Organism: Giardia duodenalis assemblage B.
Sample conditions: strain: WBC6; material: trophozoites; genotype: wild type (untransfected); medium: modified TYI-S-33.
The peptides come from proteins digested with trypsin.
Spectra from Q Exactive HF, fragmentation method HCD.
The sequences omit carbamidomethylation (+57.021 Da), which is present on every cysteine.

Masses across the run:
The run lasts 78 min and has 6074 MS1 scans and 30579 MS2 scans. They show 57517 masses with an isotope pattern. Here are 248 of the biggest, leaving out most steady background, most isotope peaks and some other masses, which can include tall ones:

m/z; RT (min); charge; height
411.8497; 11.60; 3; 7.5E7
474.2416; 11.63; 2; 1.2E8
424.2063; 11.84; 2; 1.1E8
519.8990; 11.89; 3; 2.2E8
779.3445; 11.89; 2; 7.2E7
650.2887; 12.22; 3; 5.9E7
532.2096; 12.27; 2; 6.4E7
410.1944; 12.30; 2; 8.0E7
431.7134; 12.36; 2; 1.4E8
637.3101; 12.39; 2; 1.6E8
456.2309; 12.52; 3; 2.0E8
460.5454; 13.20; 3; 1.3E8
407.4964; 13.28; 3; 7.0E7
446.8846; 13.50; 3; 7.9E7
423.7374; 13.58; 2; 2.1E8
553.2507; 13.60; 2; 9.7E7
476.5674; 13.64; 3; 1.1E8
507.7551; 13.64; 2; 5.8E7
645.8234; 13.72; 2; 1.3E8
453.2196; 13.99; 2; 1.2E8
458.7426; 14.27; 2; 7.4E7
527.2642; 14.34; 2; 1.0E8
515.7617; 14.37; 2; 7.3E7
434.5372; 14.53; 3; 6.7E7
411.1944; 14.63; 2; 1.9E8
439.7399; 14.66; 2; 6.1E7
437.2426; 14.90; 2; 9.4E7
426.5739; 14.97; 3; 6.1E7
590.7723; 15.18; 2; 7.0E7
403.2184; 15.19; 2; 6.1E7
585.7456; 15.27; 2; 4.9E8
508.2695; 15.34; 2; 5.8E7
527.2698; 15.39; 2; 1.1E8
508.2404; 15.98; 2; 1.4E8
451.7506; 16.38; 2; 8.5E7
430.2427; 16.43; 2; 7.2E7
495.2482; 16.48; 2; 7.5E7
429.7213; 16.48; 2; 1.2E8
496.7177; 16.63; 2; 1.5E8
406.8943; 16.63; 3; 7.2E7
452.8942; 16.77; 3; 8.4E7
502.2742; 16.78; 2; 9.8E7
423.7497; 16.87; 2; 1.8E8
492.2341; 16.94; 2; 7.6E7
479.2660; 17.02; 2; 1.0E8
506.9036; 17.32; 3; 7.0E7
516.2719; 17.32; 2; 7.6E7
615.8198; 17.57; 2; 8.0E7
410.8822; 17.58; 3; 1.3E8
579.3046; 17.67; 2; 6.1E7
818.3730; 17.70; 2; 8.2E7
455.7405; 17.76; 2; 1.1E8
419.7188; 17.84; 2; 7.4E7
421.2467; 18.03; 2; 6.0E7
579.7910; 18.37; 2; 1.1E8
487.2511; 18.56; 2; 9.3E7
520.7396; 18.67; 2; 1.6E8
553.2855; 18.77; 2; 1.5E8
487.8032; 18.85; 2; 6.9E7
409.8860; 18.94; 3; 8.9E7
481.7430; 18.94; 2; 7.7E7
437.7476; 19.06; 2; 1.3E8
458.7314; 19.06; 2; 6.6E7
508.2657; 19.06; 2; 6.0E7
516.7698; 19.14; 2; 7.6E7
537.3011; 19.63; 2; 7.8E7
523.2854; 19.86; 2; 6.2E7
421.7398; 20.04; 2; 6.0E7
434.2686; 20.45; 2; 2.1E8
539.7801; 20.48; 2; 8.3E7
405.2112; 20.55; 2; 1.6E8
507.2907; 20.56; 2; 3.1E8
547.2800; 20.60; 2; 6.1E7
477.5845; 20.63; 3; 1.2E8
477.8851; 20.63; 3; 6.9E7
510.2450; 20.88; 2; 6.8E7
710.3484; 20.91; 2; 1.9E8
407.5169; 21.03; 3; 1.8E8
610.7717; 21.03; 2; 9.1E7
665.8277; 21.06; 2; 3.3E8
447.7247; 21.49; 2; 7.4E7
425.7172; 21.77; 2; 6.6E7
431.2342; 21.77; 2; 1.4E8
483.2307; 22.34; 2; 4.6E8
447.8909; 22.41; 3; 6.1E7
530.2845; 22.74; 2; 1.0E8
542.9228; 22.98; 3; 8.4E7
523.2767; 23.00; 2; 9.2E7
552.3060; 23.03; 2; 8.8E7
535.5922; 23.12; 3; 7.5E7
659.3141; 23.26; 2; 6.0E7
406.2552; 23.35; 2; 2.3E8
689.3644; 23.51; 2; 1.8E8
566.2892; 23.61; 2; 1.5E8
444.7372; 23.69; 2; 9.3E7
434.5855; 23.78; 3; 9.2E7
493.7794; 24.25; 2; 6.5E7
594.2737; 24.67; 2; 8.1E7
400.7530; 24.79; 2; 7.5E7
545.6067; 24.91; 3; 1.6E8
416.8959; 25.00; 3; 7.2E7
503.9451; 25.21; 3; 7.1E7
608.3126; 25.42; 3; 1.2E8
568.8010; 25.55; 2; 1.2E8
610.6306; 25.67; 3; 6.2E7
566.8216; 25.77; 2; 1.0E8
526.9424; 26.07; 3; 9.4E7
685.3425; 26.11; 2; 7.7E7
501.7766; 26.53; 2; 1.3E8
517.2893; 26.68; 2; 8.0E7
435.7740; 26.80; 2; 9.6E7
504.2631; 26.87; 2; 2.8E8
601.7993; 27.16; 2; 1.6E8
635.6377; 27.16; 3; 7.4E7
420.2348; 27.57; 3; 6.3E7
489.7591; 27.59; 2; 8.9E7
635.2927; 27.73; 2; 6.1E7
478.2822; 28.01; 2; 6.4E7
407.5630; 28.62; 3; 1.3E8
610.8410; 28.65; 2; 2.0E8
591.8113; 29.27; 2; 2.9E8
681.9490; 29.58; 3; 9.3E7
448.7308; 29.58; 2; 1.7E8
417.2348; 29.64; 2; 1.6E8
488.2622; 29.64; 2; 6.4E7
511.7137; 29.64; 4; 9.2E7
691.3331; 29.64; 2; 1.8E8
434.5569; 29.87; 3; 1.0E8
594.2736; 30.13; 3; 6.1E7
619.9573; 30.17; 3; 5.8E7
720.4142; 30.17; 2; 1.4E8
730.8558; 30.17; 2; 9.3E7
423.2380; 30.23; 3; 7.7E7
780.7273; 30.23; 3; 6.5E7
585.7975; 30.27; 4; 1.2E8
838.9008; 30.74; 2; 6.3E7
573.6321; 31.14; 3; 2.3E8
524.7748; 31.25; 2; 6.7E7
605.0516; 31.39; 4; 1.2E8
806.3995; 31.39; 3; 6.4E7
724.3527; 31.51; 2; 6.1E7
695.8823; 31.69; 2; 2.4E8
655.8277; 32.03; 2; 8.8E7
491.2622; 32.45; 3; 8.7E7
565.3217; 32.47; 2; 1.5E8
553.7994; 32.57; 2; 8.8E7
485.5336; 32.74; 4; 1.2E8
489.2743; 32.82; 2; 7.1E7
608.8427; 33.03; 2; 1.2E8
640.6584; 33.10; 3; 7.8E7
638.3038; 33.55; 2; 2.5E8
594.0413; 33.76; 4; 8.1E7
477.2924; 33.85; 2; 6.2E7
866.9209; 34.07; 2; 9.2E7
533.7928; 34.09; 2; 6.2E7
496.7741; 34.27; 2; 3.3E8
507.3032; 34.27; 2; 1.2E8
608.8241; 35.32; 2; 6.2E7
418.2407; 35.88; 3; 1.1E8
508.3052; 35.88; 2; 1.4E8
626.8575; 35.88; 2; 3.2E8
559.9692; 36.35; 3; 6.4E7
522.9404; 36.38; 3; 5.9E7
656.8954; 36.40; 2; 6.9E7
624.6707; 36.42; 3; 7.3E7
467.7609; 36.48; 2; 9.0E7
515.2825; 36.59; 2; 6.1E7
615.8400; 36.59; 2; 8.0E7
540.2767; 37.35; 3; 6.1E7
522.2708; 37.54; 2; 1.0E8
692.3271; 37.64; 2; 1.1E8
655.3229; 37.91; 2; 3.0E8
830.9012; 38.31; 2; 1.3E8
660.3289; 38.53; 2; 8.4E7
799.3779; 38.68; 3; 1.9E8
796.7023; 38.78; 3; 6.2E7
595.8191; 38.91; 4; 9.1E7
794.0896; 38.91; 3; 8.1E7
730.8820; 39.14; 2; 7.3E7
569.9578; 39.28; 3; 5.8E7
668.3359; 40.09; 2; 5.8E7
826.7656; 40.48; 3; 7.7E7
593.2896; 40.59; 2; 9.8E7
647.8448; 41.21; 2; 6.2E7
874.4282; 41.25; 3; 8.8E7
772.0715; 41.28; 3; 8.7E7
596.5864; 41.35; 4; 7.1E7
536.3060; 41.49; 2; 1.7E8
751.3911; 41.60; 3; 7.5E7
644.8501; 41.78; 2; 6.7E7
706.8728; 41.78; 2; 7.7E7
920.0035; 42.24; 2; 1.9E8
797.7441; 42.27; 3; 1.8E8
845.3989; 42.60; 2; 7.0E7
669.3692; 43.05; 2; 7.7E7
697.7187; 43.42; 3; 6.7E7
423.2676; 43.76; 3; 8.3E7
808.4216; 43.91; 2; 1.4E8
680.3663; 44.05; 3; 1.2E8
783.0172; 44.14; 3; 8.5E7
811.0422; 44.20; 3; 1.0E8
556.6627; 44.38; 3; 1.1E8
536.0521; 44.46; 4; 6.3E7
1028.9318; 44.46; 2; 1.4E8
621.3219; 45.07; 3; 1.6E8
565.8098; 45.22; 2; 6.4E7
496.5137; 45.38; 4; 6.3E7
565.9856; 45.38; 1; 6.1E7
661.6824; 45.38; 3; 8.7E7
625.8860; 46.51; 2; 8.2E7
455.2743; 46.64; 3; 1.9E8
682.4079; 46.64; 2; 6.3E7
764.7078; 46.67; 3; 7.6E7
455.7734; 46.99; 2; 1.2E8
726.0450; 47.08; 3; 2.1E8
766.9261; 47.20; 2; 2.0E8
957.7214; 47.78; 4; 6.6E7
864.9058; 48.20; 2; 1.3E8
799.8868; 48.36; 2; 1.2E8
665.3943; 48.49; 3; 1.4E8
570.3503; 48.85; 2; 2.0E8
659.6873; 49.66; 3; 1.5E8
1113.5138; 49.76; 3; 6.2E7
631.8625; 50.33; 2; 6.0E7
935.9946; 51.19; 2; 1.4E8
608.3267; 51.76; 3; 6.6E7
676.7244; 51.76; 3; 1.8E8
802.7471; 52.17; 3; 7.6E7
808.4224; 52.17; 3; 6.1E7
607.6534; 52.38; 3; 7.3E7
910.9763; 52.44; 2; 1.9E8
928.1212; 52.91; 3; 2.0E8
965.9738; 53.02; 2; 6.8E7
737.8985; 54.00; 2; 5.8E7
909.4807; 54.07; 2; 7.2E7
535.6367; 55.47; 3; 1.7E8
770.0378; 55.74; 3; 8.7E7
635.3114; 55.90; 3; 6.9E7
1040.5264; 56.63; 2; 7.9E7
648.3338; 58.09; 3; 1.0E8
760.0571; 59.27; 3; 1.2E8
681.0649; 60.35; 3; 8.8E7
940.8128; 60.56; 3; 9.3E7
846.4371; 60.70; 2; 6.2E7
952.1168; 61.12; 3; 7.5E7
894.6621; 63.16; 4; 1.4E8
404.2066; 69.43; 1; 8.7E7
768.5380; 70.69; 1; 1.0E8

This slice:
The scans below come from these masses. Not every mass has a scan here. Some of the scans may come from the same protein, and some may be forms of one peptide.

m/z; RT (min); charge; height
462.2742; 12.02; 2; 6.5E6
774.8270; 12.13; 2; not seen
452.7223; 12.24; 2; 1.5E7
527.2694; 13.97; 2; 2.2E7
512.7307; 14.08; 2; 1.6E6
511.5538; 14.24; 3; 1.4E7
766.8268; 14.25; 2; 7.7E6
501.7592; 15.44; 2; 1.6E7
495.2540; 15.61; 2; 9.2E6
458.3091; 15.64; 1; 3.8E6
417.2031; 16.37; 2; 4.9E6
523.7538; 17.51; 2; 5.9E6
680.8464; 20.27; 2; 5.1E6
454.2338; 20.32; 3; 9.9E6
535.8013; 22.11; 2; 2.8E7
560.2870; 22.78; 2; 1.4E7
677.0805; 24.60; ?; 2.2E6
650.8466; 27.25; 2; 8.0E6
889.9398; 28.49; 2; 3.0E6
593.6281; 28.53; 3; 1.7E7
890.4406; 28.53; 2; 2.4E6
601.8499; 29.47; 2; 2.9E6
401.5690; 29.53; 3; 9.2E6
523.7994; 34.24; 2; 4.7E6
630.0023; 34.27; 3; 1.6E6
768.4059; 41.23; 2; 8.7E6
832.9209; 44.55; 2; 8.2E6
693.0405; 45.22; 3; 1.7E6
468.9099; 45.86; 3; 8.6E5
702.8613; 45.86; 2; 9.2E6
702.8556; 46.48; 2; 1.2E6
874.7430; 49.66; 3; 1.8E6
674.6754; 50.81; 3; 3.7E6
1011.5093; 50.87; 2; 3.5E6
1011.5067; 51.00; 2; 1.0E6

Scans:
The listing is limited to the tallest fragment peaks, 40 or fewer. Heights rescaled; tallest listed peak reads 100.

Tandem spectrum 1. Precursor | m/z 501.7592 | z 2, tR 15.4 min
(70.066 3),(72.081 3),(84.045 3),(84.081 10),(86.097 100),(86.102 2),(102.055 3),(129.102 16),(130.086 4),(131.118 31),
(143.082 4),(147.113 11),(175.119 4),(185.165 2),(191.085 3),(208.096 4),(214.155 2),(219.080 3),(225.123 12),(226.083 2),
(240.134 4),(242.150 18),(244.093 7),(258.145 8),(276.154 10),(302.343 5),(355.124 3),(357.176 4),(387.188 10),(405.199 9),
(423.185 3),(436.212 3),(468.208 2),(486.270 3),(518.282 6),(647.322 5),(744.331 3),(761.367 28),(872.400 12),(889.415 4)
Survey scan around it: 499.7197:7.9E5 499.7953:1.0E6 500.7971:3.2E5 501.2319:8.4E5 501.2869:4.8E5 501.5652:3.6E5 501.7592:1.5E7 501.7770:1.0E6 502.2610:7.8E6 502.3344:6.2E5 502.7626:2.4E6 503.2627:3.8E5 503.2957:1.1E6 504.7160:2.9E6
Sequence: LQNEIEEK, 99%
Fragment ions:
imm(E-H2O): 84.045
imm(K-NH3): 84.081
imm(L/I): 86.097
imm(E): 102.055
y1-H2O: 129.102
y1-NH3: 130.086
y1: 147.113
a2: 214.155
b2-NH3: 225.123
NE-H2O internal: 226.083
b2: 242.150
NE internal: 244.093
y2-H2O: 258.145
y2: 276.154
NEI internal: 357.176
y3-H2O: 387.188
y3: 405.199
y7-H2O 2+: 436.212
b4-NH3: 468.208
y4: 518.282
y5: 647.322
y6-NH3: 744.331
y6: 761.367
y7-NH3: 872.400
y7: 889.415

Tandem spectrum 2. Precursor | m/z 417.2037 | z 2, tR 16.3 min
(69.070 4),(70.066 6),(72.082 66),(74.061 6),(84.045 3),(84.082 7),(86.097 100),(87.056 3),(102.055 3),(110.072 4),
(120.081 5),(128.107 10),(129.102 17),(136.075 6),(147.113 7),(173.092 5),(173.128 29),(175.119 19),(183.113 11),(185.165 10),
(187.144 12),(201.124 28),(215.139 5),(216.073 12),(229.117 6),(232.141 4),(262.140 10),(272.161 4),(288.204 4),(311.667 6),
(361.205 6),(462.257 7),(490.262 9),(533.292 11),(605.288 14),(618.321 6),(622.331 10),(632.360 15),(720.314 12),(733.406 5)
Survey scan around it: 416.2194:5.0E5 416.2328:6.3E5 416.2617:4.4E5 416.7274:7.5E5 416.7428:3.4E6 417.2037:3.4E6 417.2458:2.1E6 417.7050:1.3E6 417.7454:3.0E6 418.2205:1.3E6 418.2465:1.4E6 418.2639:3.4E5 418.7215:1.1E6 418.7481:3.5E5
Sequence: IDDSLDR, 98%
Fragment ions:
imm(L/I): 86.097
y1: 175.119
a2: 201.124
b2: 229.117
y4: 490.262
y5: 605.288
y6: 720.314
Probably co-isolated: VTVATVDK, 2+, precursor 416.74. Ions: y1 147.113, y2 262.140, y3 361.205, y4 462.257, y5 533.292, y6 632.360, y7 733.406

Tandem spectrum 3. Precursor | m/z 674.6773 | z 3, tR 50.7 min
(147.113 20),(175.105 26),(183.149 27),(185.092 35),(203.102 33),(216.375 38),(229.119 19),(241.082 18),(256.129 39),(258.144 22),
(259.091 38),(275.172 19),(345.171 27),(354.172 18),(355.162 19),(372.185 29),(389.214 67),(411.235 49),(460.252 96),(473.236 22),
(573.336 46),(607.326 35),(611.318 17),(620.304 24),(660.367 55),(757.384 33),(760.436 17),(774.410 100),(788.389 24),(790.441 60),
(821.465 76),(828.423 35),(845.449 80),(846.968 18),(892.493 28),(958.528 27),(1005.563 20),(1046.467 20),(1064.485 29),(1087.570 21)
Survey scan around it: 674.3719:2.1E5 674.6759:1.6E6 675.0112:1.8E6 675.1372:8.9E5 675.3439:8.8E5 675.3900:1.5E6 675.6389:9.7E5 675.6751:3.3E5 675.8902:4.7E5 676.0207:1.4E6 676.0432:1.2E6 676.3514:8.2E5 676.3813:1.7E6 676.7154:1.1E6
Sequence: TTAAQFSVEELANSLANQK, 99%
Fragment ions:
y1: 147.113
a2: 175.105
b2-H2O: 185.092
b2: 203.102
VE internal: 229.119
EE-H2O internal: 241.082
b3-H2O: 256.129
y2-NH3: 258.144
EE internal: 259.091
y2: 275.172
y3-NH3: 372.185
y3: 389.214
y4: 460.252
b5: 473.236
y5: 573.336
b6: 620.304
y6: 660.367
y7-NH3: 757.384
y7: 774.410
b8-H2O: 788.389
y8-NH3: 828.423
y8: 845.449
y9: 958.528
b10: 1064.485
y10: 1087.570

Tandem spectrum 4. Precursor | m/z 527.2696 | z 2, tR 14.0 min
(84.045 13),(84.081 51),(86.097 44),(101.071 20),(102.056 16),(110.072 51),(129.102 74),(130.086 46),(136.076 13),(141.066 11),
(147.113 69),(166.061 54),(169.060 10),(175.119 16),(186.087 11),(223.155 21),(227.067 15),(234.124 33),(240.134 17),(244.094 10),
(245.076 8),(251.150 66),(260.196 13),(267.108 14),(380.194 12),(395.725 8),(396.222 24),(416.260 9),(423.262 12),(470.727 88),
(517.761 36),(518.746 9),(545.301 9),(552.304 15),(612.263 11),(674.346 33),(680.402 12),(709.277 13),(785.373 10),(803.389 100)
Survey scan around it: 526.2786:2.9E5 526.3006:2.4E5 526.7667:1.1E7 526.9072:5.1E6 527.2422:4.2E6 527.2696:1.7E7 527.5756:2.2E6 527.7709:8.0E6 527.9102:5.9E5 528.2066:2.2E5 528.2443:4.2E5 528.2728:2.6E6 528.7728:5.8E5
Sequence: IHEEEIQR, 99%
Fragment ions:
imm(E-H2O): 84.045
imm(L/I): 86.097
imm(Q): 101.071
imm(E): 102.056
imm(H): 110.072
y1: 175.119
a2: 223.155
b2: 251.150
HE internal: 267.108
b3: 380.194
y3: 416.260
y7 2+: 470.727
y4: 545.301
y5: 674.346
y6-H2O: 785.373
y6: 803.389

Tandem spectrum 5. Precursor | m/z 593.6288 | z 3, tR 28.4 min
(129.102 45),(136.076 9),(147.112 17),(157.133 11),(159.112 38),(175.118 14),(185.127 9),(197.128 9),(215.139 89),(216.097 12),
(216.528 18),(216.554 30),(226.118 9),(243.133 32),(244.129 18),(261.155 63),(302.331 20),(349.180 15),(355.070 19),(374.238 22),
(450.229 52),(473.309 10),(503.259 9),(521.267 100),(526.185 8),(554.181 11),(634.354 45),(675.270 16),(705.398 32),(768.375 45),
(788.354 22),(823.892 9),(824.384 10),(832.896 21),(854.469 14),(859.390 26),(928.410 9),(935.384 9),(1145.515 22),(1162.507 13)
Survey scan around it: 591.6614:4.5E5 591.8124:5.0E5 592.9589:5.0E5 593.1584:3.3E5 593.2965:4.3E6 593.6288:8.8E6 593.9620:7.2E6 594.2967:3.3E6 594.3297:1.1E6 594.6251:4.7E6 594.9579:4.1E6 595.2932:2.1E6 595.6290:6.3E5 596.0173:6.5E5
Sequence: SSEYHALASQALATSSR, 99%
Fragment ions:
imm(Y): 136.076
y1: 175.118
y3: 349.180
y4: 450.229
y5-H2O: 503.259
y5: 521.267
y6: 634.354
b6: 675.270
b7: 788.354
b8: 859.390
b9-H2O: 928.410
b11: 1145.515

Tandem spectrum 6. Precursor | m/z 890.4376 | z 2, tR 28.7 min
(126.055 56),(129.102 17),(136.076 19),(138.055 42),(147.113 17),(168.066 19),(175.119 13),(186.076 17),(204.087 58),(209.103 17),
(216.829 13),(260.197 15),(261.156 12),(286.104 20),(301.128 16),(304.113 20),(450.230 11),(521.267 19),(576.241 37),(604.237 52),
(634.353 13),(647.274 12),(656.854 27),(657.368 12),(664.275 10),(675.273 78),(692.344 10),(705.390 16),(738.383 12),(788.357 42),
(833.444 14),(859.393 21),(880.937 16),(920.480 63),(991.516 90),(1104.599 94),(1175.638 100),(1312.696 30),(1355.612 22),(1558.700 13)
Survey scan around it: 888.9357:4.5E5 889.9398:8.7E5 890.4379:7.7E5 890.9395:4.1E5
Sequence: SSEYHALASQALATSSR with an M+1 precursor, 99%
Fragment ions:
imm(Y): 136.076
y1: 175.119
HA internal: 209.103
b3-H2O: 286.104
YH internal: 301.128
b3: 304.113
y4: 450.230
y5: 521.267
a5: 576.241
b5: 604.237
y6: 634.353
a6: 647.274
y13 2+: 656.854
b6: 675.273
y7: 705.390
y14 2+: 738.383
b7: 788.357
y8: 833.444
b8: 859.393
prec-H2O 2+: 880.937
y9: 920.480
y10: 991.516
y11: 1104.599
y12: 1175.638
y13: 1312.696

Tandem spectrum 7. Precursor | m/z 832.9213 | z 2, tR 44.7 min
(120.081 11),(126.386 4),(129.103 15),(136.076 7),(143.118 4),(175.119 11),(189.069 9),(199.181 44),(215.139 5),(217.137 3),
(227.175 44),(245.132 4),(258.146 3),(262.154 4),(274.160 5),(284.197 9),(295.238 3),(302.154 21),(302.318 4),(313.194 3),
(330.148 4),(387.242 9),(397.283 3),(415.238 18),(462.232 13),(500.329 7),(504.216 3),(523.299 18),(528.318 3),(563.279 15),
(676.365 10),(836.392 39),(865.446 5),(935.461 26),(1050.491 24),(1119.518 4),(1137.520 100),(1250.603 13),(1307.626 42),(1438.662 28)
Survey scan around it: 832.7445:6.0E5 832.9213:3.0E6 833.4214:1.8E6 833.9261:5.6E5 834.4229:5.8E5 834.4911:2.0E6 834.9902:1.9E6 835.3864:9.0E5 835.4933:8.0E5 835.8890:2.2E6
Sequence: LLMGISDVCLTGTER, 99%
Fragment ions:
y1: 175.119
MG internal: 189.069
a2: 199.181
LT internal: 215.139
LM-CO internal: 217.137
b2: 227.175
LM internal: 245.132
GIS internal: 258.146
LMG internal: 302.154
a4: 387.242
b4: 415.238
y4: 462.232
a5: 500.329
b5: 528.318
y5: 563.279
y6: 676.365
y7: 836.392
y8: 935.461
y9: 1050.491
y10-H2O: 1119.518
y10: 1137.520
y11: 1250.603
y12: 1307.626
y13: 1438.662

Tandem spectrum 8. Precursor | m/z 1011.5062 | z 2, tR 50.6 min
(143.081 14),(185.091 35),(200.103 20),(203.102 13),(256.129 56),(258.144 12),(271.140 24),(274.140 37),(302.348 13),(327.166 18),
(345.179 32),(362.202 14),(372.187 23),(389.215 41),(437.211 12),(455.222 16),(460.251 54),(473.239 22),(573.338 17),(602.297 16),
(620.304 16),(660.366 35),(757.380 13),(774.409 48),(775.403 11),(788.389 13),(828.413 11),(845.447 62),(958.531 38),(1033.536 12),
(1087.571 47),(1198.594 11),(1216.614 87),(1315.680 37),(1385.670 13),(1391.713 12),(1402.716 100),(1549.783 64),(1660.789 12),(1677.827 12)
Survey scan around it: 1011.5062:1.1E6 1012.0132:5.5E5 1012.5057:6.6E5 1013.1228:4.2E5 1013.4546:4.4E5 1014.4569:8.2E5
The same neutral mass as scan 3, in a different charge state and at about the same time. Shared peaks include that scan's y3, y4, y5, y6, y7, y8, y9 and y10.
Sequence: TTAAQFSVEELANSLANQK, 99%
Fragment ions:
AA internal: 143.081
b2-H2O: 185.091
AQ internal: 200.103
b2: 203.102
b3-H2O: 256.129
y2-NH3: 258.144
AAQ internal: 271.140
b3: 274.140
b4-H2O: 327.166
b4: 345.179
y3-NH3: 372.187
y3: 389.215
b5-H2O: 455.222
y4: 460.251
b5: 473.239
y5: 573.338
b6-H2O: 602.297
b6: 620.304
y6: 660.366
y7-NH3: 757.380
y7: 774.409
y14 2+: 775.403
b8-H2O: 788.389
y8-NH3: 828.413
y8: 845.447
y9: 958.531
y10: 1087.571
y11-H2O: 1198.594
y11: 1216.614
y12: 1315.680
y13: 1402.716
y14: 1549.783

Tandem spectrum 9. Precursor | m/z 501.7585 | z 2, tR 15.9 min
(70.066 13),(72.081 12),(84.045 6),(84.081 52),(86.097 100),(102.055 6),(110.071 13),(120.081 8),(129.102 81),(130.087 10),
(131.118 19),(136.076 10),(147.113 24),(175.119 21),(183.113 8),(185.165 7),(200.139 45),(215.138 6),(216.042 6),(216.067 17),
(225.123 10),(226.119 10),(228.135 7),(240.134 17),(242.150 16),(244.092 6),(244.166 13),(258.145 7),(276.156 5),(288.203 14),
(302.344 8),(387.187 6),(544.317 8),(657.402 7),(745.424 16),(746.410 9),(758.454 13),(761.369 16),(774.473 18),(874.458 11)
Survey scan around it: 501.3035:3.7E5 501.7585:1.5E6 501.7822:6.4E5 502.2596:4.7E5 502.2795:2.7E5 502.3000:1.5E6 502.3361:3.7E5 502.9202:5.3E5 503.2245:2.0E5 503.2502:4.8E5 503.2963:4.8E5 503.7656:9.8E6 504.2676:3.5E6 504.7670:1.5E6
The same precursor as scan 1 and at about the same time. Shared peaks include scan 1's b2, y1, y2 and y6.
Sequence: LQNEIEEK, 90%
Fragment ions:
imm(E-H2O): 84.045
imm(K-NH3): 84.081
imm(L/I): 86.097
imm(E): 102.055
y1-H2O: 129.102
y1-NH3: 130.087
y1: 147.113
b2-NH3: 225.123
b2: 242.150
y2-H2O: 258.145
y2: 276.156
y3-H2O: 387.187
y6: 761.369

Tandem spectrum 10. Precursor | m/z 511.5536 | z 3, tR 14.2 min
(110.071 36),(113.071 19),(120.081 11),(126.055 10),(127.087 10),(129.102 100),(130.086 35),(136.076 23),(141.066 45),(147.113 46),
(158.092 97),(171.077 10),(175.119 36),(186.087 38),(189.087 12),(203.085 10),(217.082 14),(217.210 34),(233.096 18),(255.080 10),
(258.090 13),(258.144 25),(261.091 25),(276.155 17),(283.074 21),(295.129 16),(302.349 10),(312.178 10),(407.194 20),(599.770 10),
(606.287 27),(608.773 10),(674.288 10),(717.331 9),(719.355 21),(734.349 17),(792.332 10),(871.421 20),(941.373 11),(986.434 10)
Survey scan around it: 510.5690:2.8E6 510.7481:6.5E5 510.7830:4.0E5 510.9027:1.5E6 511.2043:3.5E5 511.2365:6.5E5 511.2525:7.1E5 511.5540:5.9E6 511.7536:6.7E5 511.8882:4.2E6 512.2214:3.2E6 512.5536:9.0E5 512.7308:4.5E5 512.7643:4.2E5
Sequence: NAMETDHQAQMEK, 99%
Fragment ions:
imm(H): 110.071
y1-H2O: 129.102
y1-NH3: 130.086
y1: 147.113
a2: 158.092
b2: 186.087
TD-CO internal: 189.087
AM internal: 203.085
TD internal: 217.082
ME-CO internal: 233.096
y2-H2O: 258.144
ME internal: 261.091
y2: 276.155
y3: 407.194
y5: 606.287
y10 2+: 608.773
y11 2+: 674.288
y6-NH3: 717.331
y6: 734.349
y8: 986.434

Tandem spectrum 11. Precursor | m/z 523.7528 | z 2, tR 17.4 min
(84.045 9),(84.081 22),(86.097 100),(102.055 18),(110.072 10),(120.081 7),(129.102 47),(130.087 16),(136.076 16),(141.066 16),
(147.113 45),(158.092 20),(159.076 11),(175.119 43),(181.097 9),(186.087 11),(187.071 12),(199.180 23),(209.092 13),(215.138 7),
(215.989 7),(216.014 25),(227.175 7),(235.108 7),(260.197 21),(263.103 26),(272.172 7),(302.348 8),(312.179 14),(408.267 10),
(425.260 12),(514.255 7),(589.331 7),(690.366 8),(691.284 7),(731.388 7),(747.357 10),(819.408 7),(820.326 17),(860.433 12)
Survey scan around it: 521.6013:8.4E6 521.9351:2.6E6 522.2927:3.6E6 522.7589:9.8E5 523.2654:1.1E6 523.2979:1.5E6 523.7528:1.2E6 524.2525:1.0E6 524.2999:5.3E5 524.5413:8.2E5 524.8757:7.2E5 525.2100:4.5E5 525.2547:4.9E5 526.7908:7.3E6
Sequence: ADEENEVLK, 99%
Fragment ions:
imm(E-H2O): 84.045
imm(K-NH3): 84.081
imm(L/I): 86.097
imm(E): 102.055
y1-H2O: 129.102
y1-NH3: 130.087
y1: 147.113
a2: 159.076
b2: 187.071
y2: 260.197
y6: 731.388
y7: 860.433

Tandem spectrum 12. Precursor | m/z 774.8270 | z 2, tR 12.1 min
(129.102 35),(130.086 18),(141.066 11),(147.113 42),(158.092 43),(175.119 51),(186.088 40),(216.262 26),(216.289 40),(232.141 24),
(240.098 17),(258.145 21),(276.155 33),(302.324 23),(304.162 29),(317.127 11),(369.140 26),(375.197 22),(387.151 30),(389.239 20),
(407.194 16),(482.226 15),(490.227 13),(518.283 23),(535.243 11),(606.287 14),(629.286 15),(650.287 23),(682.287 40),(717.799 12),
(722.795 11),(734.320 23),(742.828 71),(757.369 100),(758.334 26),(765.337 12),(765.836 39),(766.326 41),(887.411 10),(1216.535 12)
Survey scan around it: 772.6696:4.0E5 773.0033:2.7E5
Relative to scan 10, this peptide measures about 16.00 Da heavier. Recurring here: scan 10's b2, y1, y2, y3 and y5. Moved by the same mass, divided by the ion's charge: scan 10's y11 2+ to 682.287.
Sequence: NAM[+15.9949]ETDHQAQMEK, 95%
Fragment ions:
y1-H2O: 129.102
y1-NH3: 130.086
y1: 147.113
a2: 158.092
b2: 186.088
y2-H2O: 258.145
y2: 276.155
y3: 407.194
y9-H2O 2+: 535.243
y5: 606.287
y11-CH4SO 2+: 650.287
y11 2+: 682.287
y12 2+: 717.799
prec-CH4SO 2+: 742.828
prec-NH3 2+: 766.326
y10: 1216.535

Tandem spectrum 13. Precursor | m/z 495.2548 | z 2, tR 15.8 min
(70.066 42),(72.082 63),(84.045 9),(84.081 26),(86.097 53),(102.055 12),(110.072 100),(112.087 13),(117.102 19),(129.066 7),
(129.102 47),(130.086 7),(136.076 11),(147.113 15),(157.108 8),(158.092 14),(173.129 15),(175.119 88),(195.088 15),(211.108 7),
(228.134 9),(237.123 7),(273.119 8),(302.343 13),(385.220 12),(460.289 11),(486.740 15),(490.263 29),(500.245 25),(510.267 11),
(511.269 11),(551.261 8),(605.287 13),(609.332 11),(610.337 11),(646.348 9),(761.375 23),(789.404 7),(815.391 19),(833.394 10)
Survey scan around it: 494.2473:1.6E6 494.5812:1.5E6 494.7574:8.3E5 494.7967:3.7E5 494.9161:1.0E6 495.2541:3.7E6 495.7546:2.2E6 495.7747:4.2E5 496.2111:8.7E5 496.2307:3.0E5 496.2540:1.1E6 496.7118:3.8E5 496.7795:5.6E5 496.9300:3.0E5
Against scan 2, the neutral mass is about 156.10 Da heavier. Shared peaks include scan 2's y1, y4 and y5. Moved by the same mass: that scan's b2 to 385.220 (b3 here).
Sequence: RIDDSLDR, 99%
Fragment ions:
imm(L/I): 86.097
imm(R-NH3): 112.087
y1-H2O: 157.108
y1-NH3: 158.092
y1: 175.119
y4-NH3 2+: 237.123
y2-NH3: 273.119
b3: 385.220
prec-NH3 2+: 486.740
y4: 490.263
b4: 500.245
y5: 605.287
b7: 815.391
y7: 833.394

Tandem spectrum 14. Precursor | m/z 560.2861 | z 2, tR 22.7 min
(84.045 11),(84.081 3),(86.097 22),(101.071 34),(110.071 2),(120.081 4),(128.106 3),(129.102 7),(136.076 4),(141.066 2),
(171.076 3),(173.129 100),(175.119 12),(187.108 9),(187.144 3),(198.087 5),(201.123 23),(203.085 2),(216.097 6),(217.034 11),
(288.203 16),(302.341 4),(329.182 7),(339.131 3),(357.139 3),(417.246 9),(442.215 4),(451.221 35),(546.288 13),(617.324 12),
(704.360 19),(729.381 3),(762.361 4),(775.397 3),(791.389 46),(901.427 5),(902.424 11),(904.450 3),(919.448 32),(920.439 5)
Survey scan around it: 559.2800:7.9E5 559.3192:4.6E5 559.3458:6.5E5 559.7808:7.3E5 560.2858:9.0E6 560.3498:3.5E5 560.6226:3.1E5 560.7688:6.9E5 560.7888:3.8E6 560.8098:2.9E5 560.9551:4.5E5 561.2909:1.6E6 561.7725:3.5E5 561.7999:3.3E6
Sequence: SIQSSAEELR, 99%
Fragment ions:
imm(E-H2O): 84.045
imm(L/I): 86.097
imm(Q): 101.071
a2: 173.129
y1: 175.119
QS-H2O internal: 198.087
b2: 201.123
QS internal: 216.097
y2: 288.203
b3: 329.182
y3: 417.246
y8-H2O 2+: 451.221
y4: 546.288
y5: 617.324
y6: 704.360
y7: 791.389
y8-NH3: 902.424
y8: 919.448

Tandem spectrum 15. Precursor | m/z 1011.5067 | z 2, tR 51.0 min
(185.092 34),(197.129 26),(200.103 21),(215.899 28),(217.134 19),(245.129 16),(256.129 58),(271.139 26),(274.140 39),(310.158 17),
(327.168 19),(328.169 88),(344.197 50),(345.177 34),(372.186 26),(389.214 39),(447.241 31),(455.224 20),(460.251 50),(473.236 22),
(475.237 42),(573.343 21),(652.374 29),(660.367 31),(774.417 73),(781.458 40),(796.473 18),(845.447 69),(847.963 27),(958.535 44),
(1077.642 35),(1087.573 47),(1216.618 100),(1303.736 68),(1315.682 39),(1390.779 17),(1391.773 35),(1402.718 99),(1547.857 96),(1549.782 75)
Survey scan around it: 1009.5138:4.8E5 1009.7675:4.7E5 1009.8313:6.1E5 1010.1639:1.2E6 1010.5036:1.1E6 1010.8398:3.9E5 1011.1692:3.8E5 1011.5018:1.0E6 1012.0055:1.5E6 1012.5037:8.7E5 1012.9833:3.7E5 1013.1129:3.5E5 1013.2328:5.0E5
The same precursor as scan 8 and at about the same time. The peaks in common include that scan's y7, y8, y9, y10, y11, y12, y13 and y14.
Sequence: TTAAQFSVEELANSLANQK, 99%
Fragment ions:
b2-H2O: 185.092
AQ internal: 200.103
b3-H2O: 256.129
AAQ internal: 271.139
b3: 274.140
b4-H2O: 327.168
b4: 345.177
y3-NH3: 372.186
y3: 389.214
b5-H2O: 455.224
y4: 460.251
b5: 473.236
y6: 660.367
y7: 774.417
y8: 845.447
y9: 958.535
y10: 1087.573
y11: 1216.618
y12: 1315.682
y13: 1402.718
y14: 1549.782
Probably co-isolated: MPVFPFPEPAIHATGAVLK, 2+, precursor 1011.55. Ions: b3 328.169, b4 475.237, y11 1077.642, y13 1303.736, y15 1547.857

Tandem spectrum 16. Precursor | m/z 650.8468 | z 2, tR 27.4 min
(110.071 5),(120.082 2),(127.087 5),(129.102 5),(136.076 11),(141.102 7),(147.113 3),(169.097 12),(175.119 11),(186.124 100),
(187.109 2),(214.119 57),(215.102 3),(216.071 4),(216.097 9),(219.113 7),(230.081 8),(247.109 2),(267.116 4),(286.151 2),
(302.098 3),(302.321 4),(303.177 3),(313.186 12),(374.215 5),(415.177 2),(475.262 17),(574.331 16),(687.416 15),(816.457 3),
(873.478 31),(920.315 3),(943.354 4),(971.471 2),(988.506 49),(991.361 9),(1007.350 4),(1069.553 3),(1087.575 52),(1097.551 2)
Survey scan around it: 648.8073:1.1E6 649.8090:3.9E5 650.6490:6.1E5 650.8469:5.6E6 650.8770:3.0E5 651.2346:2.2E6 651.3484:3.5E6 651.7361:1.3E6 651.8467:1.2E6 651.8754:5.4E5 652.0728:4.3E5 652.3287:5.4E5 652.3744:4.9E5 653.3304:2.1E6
Sequence: NVVDGELVTAQR, 99%
Fragment ions:
y1: 175.119
a2: 186.124
VD-CO internal: 187.109
b2: 214.119
VD internal: 215.102
y2-NH3: 286.151
DGE internal: 302.098
y2: 303.177
b3: 313.186
y3: 374.215
y4: 475.262
y5: 574.331
y6: 687.416
y7: 816.457
y8: 873.478
y9-NH3: 971.471
y9: 988.506
y10: 1087.575

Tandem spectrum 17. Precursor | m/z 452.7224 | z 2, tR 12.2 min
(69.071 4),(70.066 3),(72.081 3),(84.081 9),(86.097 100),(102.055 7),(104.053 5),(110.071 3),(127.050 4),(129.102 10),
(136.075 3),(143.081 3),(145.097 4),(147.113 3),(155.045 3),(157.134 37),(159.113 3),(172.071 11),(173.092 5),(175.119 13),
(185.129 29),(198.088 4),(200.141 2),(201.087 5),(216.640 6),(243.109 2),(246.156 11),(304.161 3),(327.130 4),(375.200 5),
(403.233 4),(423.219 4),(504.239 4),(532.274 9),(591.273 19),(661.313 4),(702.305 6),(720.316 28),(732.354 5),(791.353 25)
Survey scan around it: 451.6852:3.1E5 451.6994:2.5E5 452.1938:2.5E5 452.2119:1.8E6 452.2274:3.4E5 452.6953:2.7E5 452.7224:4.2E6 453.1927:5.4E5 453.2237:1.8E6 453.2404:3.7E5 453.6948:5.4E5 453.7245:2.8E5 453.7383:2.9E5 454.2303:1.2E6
Sequence: IAESEEAR, 99%
Fragment ions:
imm(L/I): 86.097
imm(E): 102.055
a2: 157.134
AE-CO internal: 173.092
y1: 175.119
b2: 185.129
AE internal: 201.087
y2: 246.156
y3: 375.200
y4: 504.239
y5: 591.273
y6-H2O: 702.305
y6: 720.316
y7: 791.353

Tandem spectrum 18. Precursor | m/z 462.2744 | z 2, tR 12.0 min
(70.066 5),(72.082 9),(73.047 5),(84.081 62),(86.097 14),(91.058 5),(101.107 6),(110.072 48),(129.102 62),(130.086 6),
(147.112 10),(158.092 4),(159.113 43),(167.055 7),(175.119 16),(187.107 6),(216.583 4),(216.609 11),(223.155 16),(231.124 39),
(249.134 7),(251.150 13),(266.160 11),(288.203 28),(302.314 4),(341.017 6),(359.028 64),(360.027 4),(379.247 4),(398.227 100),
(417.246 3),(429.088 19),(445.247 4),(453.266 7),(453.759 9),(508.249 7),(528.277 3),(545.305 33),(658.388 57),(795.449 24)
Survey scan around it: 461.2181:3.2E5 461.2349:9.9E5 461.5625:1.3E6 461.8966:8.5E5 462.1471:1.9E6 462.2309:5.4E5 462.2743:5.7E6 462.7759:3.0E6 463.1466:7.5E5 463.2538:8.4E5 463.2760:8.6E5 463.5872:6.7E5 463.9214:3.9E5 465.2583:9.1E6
Sequence: KHIQELR, 99%
Fragment ions:
imm(K-NH3): 84.081
imm(L/I): 86.097
a1: 101.107
imm(H): 110.072
y1-NH3: 158.092
y1: 175.119
HI-CO internal: 223.155
b2-NH3: 249.134
HI internal: 251.150
b2: 266.160
y2: 288.203
b3: 379.247
y6 2+: 398.227
y3: 417.246
prec-H2O 2+: 453.266
prec-NH3 2+: 453.759
HIQE internal: 508.249
y4-NH3: 528.277
y4: 545.305
y5: 658.388
y6: 795.449

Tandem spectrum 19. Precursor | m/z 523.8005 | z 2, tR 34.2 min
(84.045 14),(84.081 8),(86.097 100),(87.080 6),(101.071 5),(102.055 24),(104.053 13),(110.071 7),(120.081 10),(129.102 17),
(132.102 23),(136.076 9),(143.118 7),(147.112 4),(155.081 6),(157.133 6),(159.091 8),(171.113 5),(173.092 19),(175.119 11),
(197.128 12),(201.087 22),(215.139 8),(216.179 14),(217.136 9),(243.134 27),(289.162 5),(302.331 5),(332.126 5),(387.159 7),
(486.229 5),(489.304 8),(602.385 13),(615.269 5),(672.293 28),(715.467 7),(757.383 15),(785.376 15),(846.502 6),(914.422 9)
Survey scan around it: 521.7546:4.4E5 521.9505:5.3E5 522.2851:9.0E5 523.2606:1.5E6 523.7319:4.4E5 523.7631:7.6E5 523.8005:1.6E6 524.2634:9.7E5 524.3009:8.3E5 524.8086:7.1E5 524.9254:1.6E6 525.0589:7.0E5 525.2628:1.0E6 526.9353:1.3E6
Sequence: AEMIITQLK, 99%
Fragment ions:
imm(E-H2O): 84.045
imm(K-NH3): 84.081
imm(L/I): 86.097
imm(Q): 101.071
imm(E): 102.055
imm(M): 104.053
y1-H2O: 129.102
y1: 147.112
a2: 173.092
b2: 201.087
b3: 332.126
y4: 489.304
y5: 602.385
y6: 715.467
y7: 846.502
Probably co-isolated: RDDVEGLEL, 2+, precursor 523.26. Ions: y1 132.102, b3 387.159, b4 486.229, b5 615.269, b6 672.293, b7 785.376, b8 914.422

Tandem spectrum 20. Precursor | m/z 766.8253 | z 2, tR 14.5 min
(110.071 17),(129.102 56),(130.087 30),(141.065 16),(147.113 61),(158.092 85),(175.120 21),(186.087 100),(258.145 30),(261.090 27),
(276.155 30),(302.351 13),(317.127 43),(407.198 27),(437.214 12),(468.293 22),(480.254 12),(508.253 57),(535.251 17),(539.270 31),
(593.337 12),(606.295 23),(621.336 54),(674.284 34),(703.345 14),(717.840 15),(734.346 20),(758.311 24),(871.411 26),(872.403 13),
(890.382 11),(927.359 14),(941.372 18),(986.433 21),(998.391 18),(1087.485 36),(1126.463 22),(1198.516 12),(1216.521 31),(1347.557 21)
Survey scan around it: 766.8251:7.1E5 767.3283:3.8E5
The same neutral mass as scan 10, at another charge and at about the same time. Recurring here: that scan's b2, y1, y2, y3, y5, y6, y8 and y11 2+.
Sequence: NAMETDHQAQMEK, 99%
Fragment ions:
imm(H): 110.071
y1-H2O: 129.102
y1-NH3: 130.087
y1: 147.113
a2: 158.092
b2: 186.087
y2-H2O: 258.145
ME internal: 261.090
y2: 276.155
b3: 317.127
y3: 407.198
y4: 535.251
y5: 606.295
y11 2+: 674.284
y6: 734.346
prec-NH3 2+: 758.311
y7: 871.411
b8: 927.359
y8: 986.433
b9: 998.391
y9: 1087.485
b10: 1126.463
y10-H2O: 1198.516
y10: 1216.521
y11: 1347.557

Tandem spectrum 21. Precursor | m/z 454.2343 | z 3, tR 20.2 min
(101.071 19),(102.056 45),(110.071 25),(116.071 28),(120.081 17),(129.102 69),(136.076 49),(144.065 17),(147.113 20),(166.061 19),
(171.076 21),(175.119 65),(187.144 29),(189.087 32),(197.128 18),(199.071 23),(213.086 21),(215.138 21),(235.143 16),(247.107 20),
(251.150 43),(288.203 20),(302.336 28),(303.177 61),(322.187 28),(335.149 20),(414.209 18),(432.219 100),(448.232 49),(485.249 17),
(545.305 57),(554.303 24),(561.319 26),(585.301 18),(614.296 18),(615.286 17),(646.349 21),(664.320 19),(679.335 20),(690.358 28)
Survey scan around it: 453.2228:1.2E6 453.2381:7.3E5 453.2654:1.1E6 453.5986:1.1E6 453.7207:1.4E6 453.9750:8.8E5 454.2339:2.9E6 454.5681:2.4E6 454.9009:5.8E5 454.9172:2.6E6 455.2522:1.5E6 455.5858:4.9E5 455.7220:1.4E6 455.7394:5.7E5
Sequence: IHAYETTIEQR, 99%
Fragment ions:
imm(Q): 101.071
imm(E): 102.056
imm(H): 110.071
imm(Y): 136.076
y1: 175.119
TI-CO internal: 187.144
TI-H2O internal: 197.128
TI internal: 215.138
b2: 251.150
y2: 303.177
b3: 322.187
y3-H2O: 414.209
y3: 432.219
prec-H2O 3+: 448.232
b4: 485.249
y4: 545.305
b5: 614.296
y5: 646.349

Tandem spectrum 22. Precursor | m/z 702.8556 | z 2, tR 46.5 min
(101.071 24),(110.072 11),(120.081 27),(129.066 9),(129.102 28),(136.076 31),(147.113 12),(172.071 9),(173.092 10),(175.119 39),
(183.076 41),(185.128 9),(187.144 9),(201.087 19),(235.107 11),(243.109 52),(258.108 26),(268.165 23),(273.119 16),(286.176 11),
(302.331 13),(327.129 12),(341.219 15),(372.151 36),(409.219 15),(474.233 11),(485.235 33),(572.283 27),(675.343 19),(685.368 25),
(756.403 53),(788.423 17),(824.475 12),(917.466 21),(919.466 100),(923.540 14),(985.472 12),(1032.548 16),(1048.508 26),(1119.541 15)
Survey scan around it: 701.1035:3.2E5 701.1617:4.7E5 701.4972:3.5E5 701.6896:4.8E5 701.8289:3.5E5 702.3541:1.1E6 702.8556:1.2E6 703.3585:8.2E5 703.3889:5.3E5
Sequence: ATLAMELSNALDR, 90%
Fragment ions:
b2: 173.092
y1: 175.119
b3-H2O: 268.165
y2-NH3: 273.119
b3: 286.176
y6: 675.343
y7: 788.423
y8: 917.466
b10-NH3: 985.472
y9: 1048.508
y10: 1119.541

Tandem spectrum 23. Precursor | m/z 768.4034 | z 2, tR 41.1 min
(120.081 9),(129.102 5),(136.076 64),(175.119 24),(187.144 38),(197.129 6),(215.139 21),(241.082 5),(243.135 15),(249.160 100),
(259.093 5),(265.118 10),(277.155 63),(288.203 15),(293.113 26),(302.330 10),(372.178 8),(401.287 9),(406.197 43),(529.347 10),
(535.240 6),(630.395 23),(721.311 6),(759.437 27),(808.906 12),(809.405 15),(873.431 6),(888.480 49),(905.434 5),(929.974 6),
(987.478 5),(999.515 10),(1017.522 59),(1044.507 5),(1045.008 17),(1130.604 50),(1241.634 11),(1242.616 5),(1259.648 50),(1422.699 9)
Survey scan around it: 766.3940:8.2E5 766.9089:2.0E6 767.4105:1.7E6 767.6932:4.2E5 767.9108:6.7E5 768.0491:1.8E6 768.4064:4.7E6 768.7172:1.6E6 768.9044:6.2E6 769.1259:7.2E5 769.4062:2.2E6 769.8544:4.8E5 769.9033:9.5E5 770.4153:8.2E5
Sequence: IYELEEETQILR, 99%
Fragment ions:
imm(Y): 136.076
y1: 175.119
EL-CO internal: 215.139
EE-H2O internal: 241.082
EL internal: 243.135
a2: 249.160
EE internal: 259.093
YE-CO internal: 265.118
b2: 277.155
y2: 288.203
YE internal: 293.113
ELE internal: 372.178
y3: 401.287
b3: 406.197
y4: 529.347
YELE internal: 535.240
y5: 630.395
y6: 759.437
y7: 888.480
y8-H2O: 999.515
y8: 1017.522
y9: 1130.604
y10-H2O: 1241.634
y10-NH3: 1242.616
y10: 1259.648
y11: 1422.699

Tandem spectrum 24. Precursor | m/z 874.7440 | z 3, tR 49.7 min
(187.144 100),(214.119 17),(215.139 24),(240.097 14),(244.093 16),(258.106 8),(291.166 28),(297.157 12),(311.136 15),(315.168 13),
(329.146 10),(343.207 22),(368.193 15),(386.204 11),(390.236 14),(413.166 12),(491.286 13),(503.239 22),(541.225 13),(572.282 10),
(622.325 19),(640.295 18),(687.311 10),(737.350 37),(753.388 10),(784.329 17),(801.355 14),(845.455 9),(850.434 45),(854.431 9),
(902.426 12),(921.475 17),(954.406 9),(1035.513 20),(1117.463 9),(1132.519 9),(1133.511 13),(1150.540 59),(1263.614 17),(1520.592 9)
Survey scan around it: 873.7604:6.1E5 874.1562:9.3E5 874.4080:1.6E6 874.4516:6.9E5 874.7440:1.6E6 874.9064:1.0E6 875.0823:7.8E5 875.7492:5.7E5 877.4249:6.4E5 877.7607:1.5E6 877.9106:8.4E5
Sequence: VNTAWDNP[+15.9949]EADQIDNALDMTVGSK with an M+2 precursor, 85%
Fragment ions:
b2: 214.119
DQ internal: 244.093
y3: 291.166
b3-H2O: 297.157
b3: 315.168
b4-H2O: 368.193
b4: 386.204
y4: 390.236
y5: 491.286
b5: 572.282
y6: 622.325
b6: 687.311
y7: 737.350
b7-NH3: 784.329
b7: 801.355
y8: 850.434
y9: 921.475
y10: 1035.513
y11-H2O: 1132.519
y11-NH3: 1133.511
y11: 1150.540
y12: 1263.614

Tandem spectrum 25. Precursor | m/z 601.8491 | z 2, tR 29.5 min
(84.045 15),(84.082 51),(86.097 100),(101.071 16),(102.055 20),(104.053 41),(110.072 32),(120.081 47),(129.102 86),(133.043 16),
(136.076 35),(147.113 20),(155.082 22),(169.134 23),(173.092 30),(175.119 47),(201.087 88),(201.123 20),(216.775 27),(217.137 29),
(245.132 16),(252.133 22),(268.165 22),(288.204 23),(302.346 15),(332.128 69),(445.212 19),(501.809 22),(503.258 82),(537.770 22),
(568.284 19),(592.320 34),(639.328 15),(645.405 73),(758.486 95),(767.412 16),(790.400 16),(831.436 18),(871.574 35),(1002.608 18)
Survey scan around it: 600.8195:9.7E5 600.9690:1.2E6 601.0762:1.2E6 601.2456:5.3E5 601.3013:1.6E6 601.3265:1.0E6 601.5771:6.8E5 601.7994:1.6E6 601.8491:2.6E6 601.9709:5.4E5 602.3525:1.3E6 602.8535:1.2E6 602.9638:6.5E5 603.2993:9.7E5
Against scan 19, this peptide measures about 156.10 Da heavier. The peaks in common include scan 19's b2 and b3. Shifted by that mass: scan 19's y4 to 645.405 (y5 here), y5 to 758.486 (y6 here), y6 to 871.574 (y7 here), y7 to 1002.608 (y8 here).
Sequence: AEMIITQLKR, 99%
Fragment ions:
imm(E-H2O): 84.045
imm(K-NH3): 84.082
imm(L/I): 86.097
imm(Q): 101.071
imm(E): 102.055
imm(M): 104.053
a2: 173.092
y1: 175.119
b2: 201.087
MI-CO internal: 217.137
MI internal: 245.132
b3: 332.128
b4: 445.212
y8 2+: 501.809
y5: 645.405
y6: 758.486
y7: 871.574
y8: 1002.608

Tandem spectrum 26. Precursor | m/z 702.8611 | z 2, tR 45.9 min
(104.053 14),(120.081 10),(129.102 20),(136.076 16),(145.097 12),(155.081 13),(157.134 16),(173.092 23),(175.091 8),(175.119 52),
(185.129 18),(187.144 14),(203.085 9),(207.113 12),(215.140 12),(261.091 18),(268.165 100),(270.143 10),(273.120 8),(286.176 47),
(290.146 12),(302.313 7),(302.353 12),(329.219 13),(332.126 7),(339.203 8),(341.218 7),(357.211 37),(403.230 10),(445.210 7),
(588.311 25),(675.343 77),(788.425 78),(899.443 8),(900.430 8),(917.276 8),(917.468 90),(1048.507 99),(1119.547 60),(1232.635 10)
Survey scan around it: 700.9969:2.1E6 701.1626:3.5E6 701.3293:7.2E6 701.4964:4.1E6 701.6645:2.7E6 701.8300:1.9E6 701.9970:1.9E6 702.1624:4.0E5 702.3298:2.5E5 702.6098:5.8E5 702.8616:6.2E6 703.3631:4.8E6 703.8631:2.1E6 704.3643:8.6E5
The same precursor as scan 22. The peaks in common include that scan's b2, b3, y1, y6, y7, y8, y9 and y10.
Sequence: ATLAMELSNALDR, 99%
Fragment ions:
imm(M): 104.053
a2: 145.097
b2-H2O: 155.081
LA-CO internal: 157.134
b2: 173.092
AM-CO internal: 175.091
y1: 175.119
LA internal: 185.129
TL-CO internal: 187.144
AM internal: 203.085
TL internal: 215.140
ME internal: 261.091
b3-H2O: 268.165
y2-NH3: 273.120
b3: 286.176
y2: 290.146
a4: 329.219
AME internal: 332.126
b4-H2O: 339.203
b4: 357.211
y3: 403.230
LAME internal: 445.210
y5: 588.311
y6: 675.343
y7: 788.425
y8: 917.468
y9: 1048.507
y10: 1119.547
y11: 1232.635

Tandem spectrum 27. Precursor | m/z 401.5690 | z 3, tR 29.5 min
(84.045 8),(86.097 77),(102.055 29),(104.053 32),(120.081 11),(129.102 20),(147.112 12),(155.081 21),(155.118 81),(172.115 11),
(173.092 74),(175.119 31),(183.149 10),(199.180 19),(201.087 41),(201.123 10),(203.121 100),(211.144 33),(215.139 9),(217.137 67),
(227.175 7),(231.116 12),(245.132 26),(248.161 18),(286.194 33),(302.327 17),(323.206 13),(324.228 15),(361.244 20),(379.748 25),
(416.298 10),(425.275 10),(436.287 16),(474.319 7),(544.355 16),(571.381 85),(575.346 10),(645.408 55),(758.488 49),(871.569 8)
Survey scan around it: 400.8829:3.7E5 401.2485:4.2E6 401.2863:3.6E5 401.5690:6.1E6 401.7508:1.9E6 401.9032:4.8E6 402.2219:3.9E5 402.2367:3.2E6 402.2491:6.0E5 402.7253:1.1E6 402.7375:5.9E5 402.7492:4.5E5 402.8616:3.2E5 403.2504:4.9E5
The same neutral mass as scan 25, in a different charge state and at about the same time. Shared peaks include that scan's b2, y1, y5, y6 and y7.
Sequence: AEMIITQLKR, 99%
Fragment ions:
imm(E-H2O): 84.045
imm(L/I): 86.097
imm(E): 102.055
imm(M): 104.053
a2: 173.092
y1: 175.119
b2: 201.087
y5 2+: 323.206
y6 2+: 379.748
y3: 416.298
y7 2+: 436.287
y4: 544.355
y5: 645.408
y6: 758.488
y7: 871.569

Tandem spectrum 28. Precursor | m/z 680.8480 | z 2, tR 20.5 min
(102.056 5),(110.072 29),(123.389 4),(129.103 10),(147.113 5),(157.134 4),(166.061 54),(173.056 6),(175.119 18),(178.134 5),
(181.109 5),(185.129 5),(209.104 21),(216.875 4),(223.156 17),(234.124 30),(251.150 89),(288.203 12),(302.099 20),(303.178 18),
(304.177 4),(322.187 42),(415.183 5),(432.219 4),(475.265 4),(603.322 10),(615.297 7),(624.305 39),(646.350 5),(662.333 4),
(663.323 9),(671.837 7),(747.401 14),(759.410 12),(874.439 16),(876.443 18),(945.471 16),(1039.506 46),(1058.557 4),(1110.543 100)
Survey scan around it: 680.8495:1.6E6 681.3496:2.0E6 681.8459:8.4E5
Same neutral mass as scan 21, at another charge and at about the same time. Recurring here: that scan's b2, b3, y1, y2, y3 and y5.
Sequence: IHAYETTIEQR, 99%
Fragment ions:
imm(E): 102.056
imm(H): 110.072
y1: 175.119
HA-CO internal: 181.109
HA internal: 209.104
a2: 223.156
b2: 251.150
y2: 303.178
b3-H2O: 304.177
b3: 322.187
y3: 432.219
y10-H2O 2+: 615.297
y10 2+: 624.305
y5: 646.350
prec-H2O 2+: 671.837
y6: 747.401
y7: 876.443
y8: 1039.506
y9: 1110.543
Probably co-isolated: DGELADGVQAQTR, 2+, precursor 680.33. Ions: b2 173.056, b3 302.099, b4 415.183, y4 475.265, y5 603.322, y7 759.410, y8 874.439, y9 945.471, y10 1058.557

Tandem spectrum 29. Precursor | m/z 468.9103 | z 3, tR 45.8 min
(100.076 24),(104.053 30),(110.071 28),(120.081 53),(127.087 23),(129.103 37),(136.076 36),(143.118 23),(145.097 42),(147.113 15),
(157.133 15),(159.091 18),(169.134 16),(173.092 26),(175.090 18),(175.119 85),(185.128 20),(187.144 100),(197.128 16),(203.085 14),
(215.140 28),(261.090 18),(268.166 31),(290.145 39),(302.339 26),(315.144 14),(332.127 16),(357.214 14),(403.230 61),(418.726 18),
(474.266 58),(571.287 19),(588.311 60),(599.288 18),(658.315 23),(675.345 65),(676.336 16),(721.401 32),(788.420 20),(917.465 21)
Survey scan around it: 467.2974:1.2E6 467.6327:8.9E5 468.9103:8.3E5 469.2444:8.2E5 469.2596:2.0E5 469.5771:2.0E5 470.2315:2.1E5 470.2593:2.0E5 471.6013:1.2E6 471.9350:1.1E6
Same neutral mass as scan 26, at another charge and at about the same time. The peaks in common include scan 26's b4, y1, y2, y3, y5, y6, y7 and y8.
Sequence: ATLAMELSNALDR, 99%
Fragment ions:
imm(M): 104.053
a2: 145.097
LA-CO internal: 157.133
b2: 173.092
AM-CO internal: 175.090
y1: 175.119
LA internal: 185.128
TL-CO internal: 187.144
TL-H2O internal: 197.128
AM internal: 203.085
TL internal: 215.140
ME internal: 261.090
b3-H2O: 268.166
y2: 290.145
AME internal: 332.127
b4: 357.214
y3: 403.230
y4: 474.266
y5-NH3: 571.287
y5: 588.311
b6-H2O: 599.288
y6-NH3: 658.315
y6: 675.345
y7: 788.420
y8: 917.465

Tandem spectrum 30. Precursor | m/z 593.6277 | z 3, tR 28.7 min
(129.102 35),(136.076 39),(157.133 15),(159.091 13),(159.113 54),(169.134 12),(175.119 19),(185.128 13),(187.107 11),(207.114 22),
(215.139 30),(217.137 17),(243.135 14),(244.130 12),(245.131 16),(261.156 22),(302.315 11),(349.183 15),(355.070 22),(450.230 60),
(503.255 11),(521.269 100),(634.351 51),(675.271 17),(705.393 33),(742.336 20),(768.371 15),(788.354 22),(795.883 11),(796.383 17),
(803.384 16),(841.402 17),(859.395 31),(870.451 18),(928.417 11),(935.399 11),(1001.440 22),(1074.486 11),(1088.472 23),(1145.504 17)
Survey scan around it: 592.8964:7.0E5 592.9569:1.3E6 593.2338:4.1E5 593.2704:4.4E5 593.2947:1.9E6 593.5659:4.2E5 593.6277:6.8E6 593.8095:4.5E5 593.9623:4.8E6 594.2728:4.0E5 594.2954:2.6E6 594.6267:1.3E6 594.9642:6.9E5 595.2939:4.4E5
The same precursor as scan 5 and at about the same time. The peaks in common include scan 5's b6, b7, b8, y1, y3, y4, y5 and y6.
Sequence: SSEYHALASQALATSSR, 99%
Fragment ions:
imm(Y): 136.076
AL-CO internal: 157.133
y1: 175.119
AL internal: 185.128
y3: 349.183
y4: 450.230
y5-H2O: 503.255
y5: 521.269
y6: 634.351
b6: 675.271
y7: 705.393
b7: 788.354
b8: 859.395
b9-H2O: 928.417
b10: 1074.486

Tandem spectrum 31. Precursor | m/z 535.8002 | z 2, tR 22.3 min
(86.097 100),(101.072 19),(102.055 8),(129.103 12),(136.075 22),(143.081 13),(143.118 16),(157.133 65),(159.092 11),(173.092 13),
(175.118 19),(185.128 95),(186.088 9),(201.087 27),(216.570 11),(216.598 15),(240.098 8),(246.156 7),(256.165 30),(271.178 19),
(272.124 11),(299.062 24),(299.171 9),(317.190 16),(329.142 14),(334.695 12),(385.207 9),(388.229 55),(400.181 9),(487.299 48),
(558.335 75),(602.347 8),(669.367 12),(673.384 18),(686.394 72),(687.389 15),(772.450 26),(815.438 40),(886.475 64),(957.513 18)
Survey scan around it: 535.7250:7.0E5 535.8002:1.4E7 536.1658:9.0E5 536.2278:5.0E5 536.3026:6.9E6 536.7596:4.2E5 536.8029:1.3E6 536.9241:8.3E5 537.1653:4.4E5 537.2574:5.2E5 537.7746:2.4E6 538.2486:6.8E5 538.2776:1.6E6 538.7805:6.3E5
Sequence: LAAEQAVAAAR, 99%
Fragment ions:
imm(L/I): 86.097
imm(Q): 101.072
imm(E): 102.055
AA internal: 143.081
a2: 157.133
AE-CO internal: 173.092
y1: 175.118
b2: 185.128
AE internal: 201.087
y2: 246.156
b3: 256.165
AAE internal: 272.124
y3: 317.190
b4: 385.207
y4: 388.229
AAEQ internal: 400.181
y5: 487.299
y6: 558.335
y7-NH3: 669.367
y7: 686.394
y8: 815.438
y9: 886.475
y10: 957.513
Probably co-isolated: GAGIVASPTVAK, 2+, precursor 535.82. Ions: b3 186.088, b4 299.171, y6 602.347, y7 673.384

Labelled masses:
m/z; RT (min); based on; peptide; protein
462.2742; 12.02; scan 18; KHIQELR; -
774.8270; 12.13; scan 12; NAM[+15.9949]ETDHQAQMEK; Chromosome segregation protein SMC (A0A132NMY9)
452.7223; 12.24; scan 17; IAESEEAR; Chromosome segregation protein SMC (A0A132NMY9)
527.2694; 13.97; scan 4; IHEEEIQR; Chromosome segregation protein SMC (A0A132NMY9)
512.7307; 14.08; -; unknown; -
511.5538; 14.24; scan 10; NAMETDHQAQMEK; Chromosome segregation protein SMC (A0A132NMY9)
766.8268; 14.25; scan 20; NAMETDHQAQMEK; Chromosome segregation protein SMC (A0A132NMY9)
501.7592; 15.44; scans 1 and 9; LQNEIEEK; Chromosome segregation protein SMC (A0A132NMY9)
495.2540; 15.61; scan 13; RIDDSLDR; Chromosome segregation protein SMC (A0A132NMY9)
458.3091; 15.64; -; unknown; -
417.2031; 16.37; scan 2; IDDSLDR; Chromosome segregation protein SMC (A0A132NMY9)
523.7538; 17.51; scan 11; ADEENEVLK; Chromosome segregation protein SMC (A0A132NMY9)
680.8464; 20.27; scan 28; IHAYETTIEQR; Chromosome segregation protein SMC (A0A132NMY9)
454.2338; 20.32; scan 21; IHAYETTIEQR; Chromosome segregation protein SMC (A0A132NMY9)
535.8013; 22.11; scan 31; LAAEQAVAAAR; Chromosome segregation protein SMC (A0A132NMY9)
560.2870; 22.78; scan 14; SIQSSAEELR; Chromosome segregation protein SMC (A0A132NMY9)
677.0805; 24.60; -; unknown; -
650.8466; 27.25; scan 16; NVVDGELVTAQR; Chromosome segregation protein SMC (A0A132NMY9)
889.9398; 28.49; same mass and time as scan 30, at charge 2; SSEYHALASQALATSSR; Chromosome segregation protein SMC (A0A132NMY9)
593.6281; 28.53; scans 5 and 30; SSEYHALASQALATSSR; Chromosome segregation protein SMC (A0A132NMY9)
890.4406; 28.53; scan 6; SSEYHALASQALATSSR with an M+1 precursor; Chromosome segregation protein SMC (A0A132NMY9)
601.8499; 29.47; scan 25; AEMIITQLKR; Chromosome segregation protein SMC (A0A132NMY9)
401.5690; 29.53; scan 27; AEMIITQLKR; Chromosome segregation protein SMC (A0A132NMY9)
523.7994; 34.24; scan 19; AEMIITQLK; Chromosome segregation protein SMC (A0A132NMY9)
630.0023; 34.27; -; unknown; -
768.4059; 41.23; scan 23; IYELEEETQILR; Chromosome segregation protein SMC (A0A132NMY9)
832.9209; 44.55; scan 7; LLMGISDVCLTGTER; Chromosome segregation protein SMC (A0A132NMY9)
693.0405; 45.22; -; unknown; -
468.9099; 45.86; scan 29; ATLAMELSNALDR; Chromosome segregation protein SMC (A0A132NMY9)
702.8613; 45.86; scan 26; ATLAMELSNALDR; Chromosome segregation protein SMC (A0A132NMY9)
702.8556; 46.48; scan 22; ATLAMELSNALDR; Chromosome segregation protein SMC (A0A132NMY9)
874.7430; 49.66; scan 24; VNTAWDNP[+15.9949]EADQIDNALDMTVGSK with an M+2 precursor; Chromosome segregation protein SMC (A0A132NMY9)
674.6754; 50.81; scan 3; TTAAQFSVEELANSLANQK; Chromosome segregation protein SMC (A0A132NMY9)
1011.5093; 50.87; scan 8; TTAAQFSVEELANSLANQK; Chromosome segregation protein SMC (A0A132NMY9)
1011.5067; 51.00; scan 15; TTAAQFSVEELANSLANQK; Chromosome segregation protein SMC (A0A132NMY9)

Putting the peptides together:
- Scans 1, 2, 3, 4, 5, 6, 7, 8, 9, 10, 11, 12, 13, 14, 15, 16, 17, 19, 20, 21, 22, 23, 24, 25, 26, 27, 28, 29, 30 and 31: 19 peptides of Chromosome segregation protein SMC (QR46_4593, A0A132NMY9). These scans cover residues 28-35, 38-70, 90-106, 111-131, 174-203, 215-230, 277-285, 288-312 and 333-381 of its 386 residues.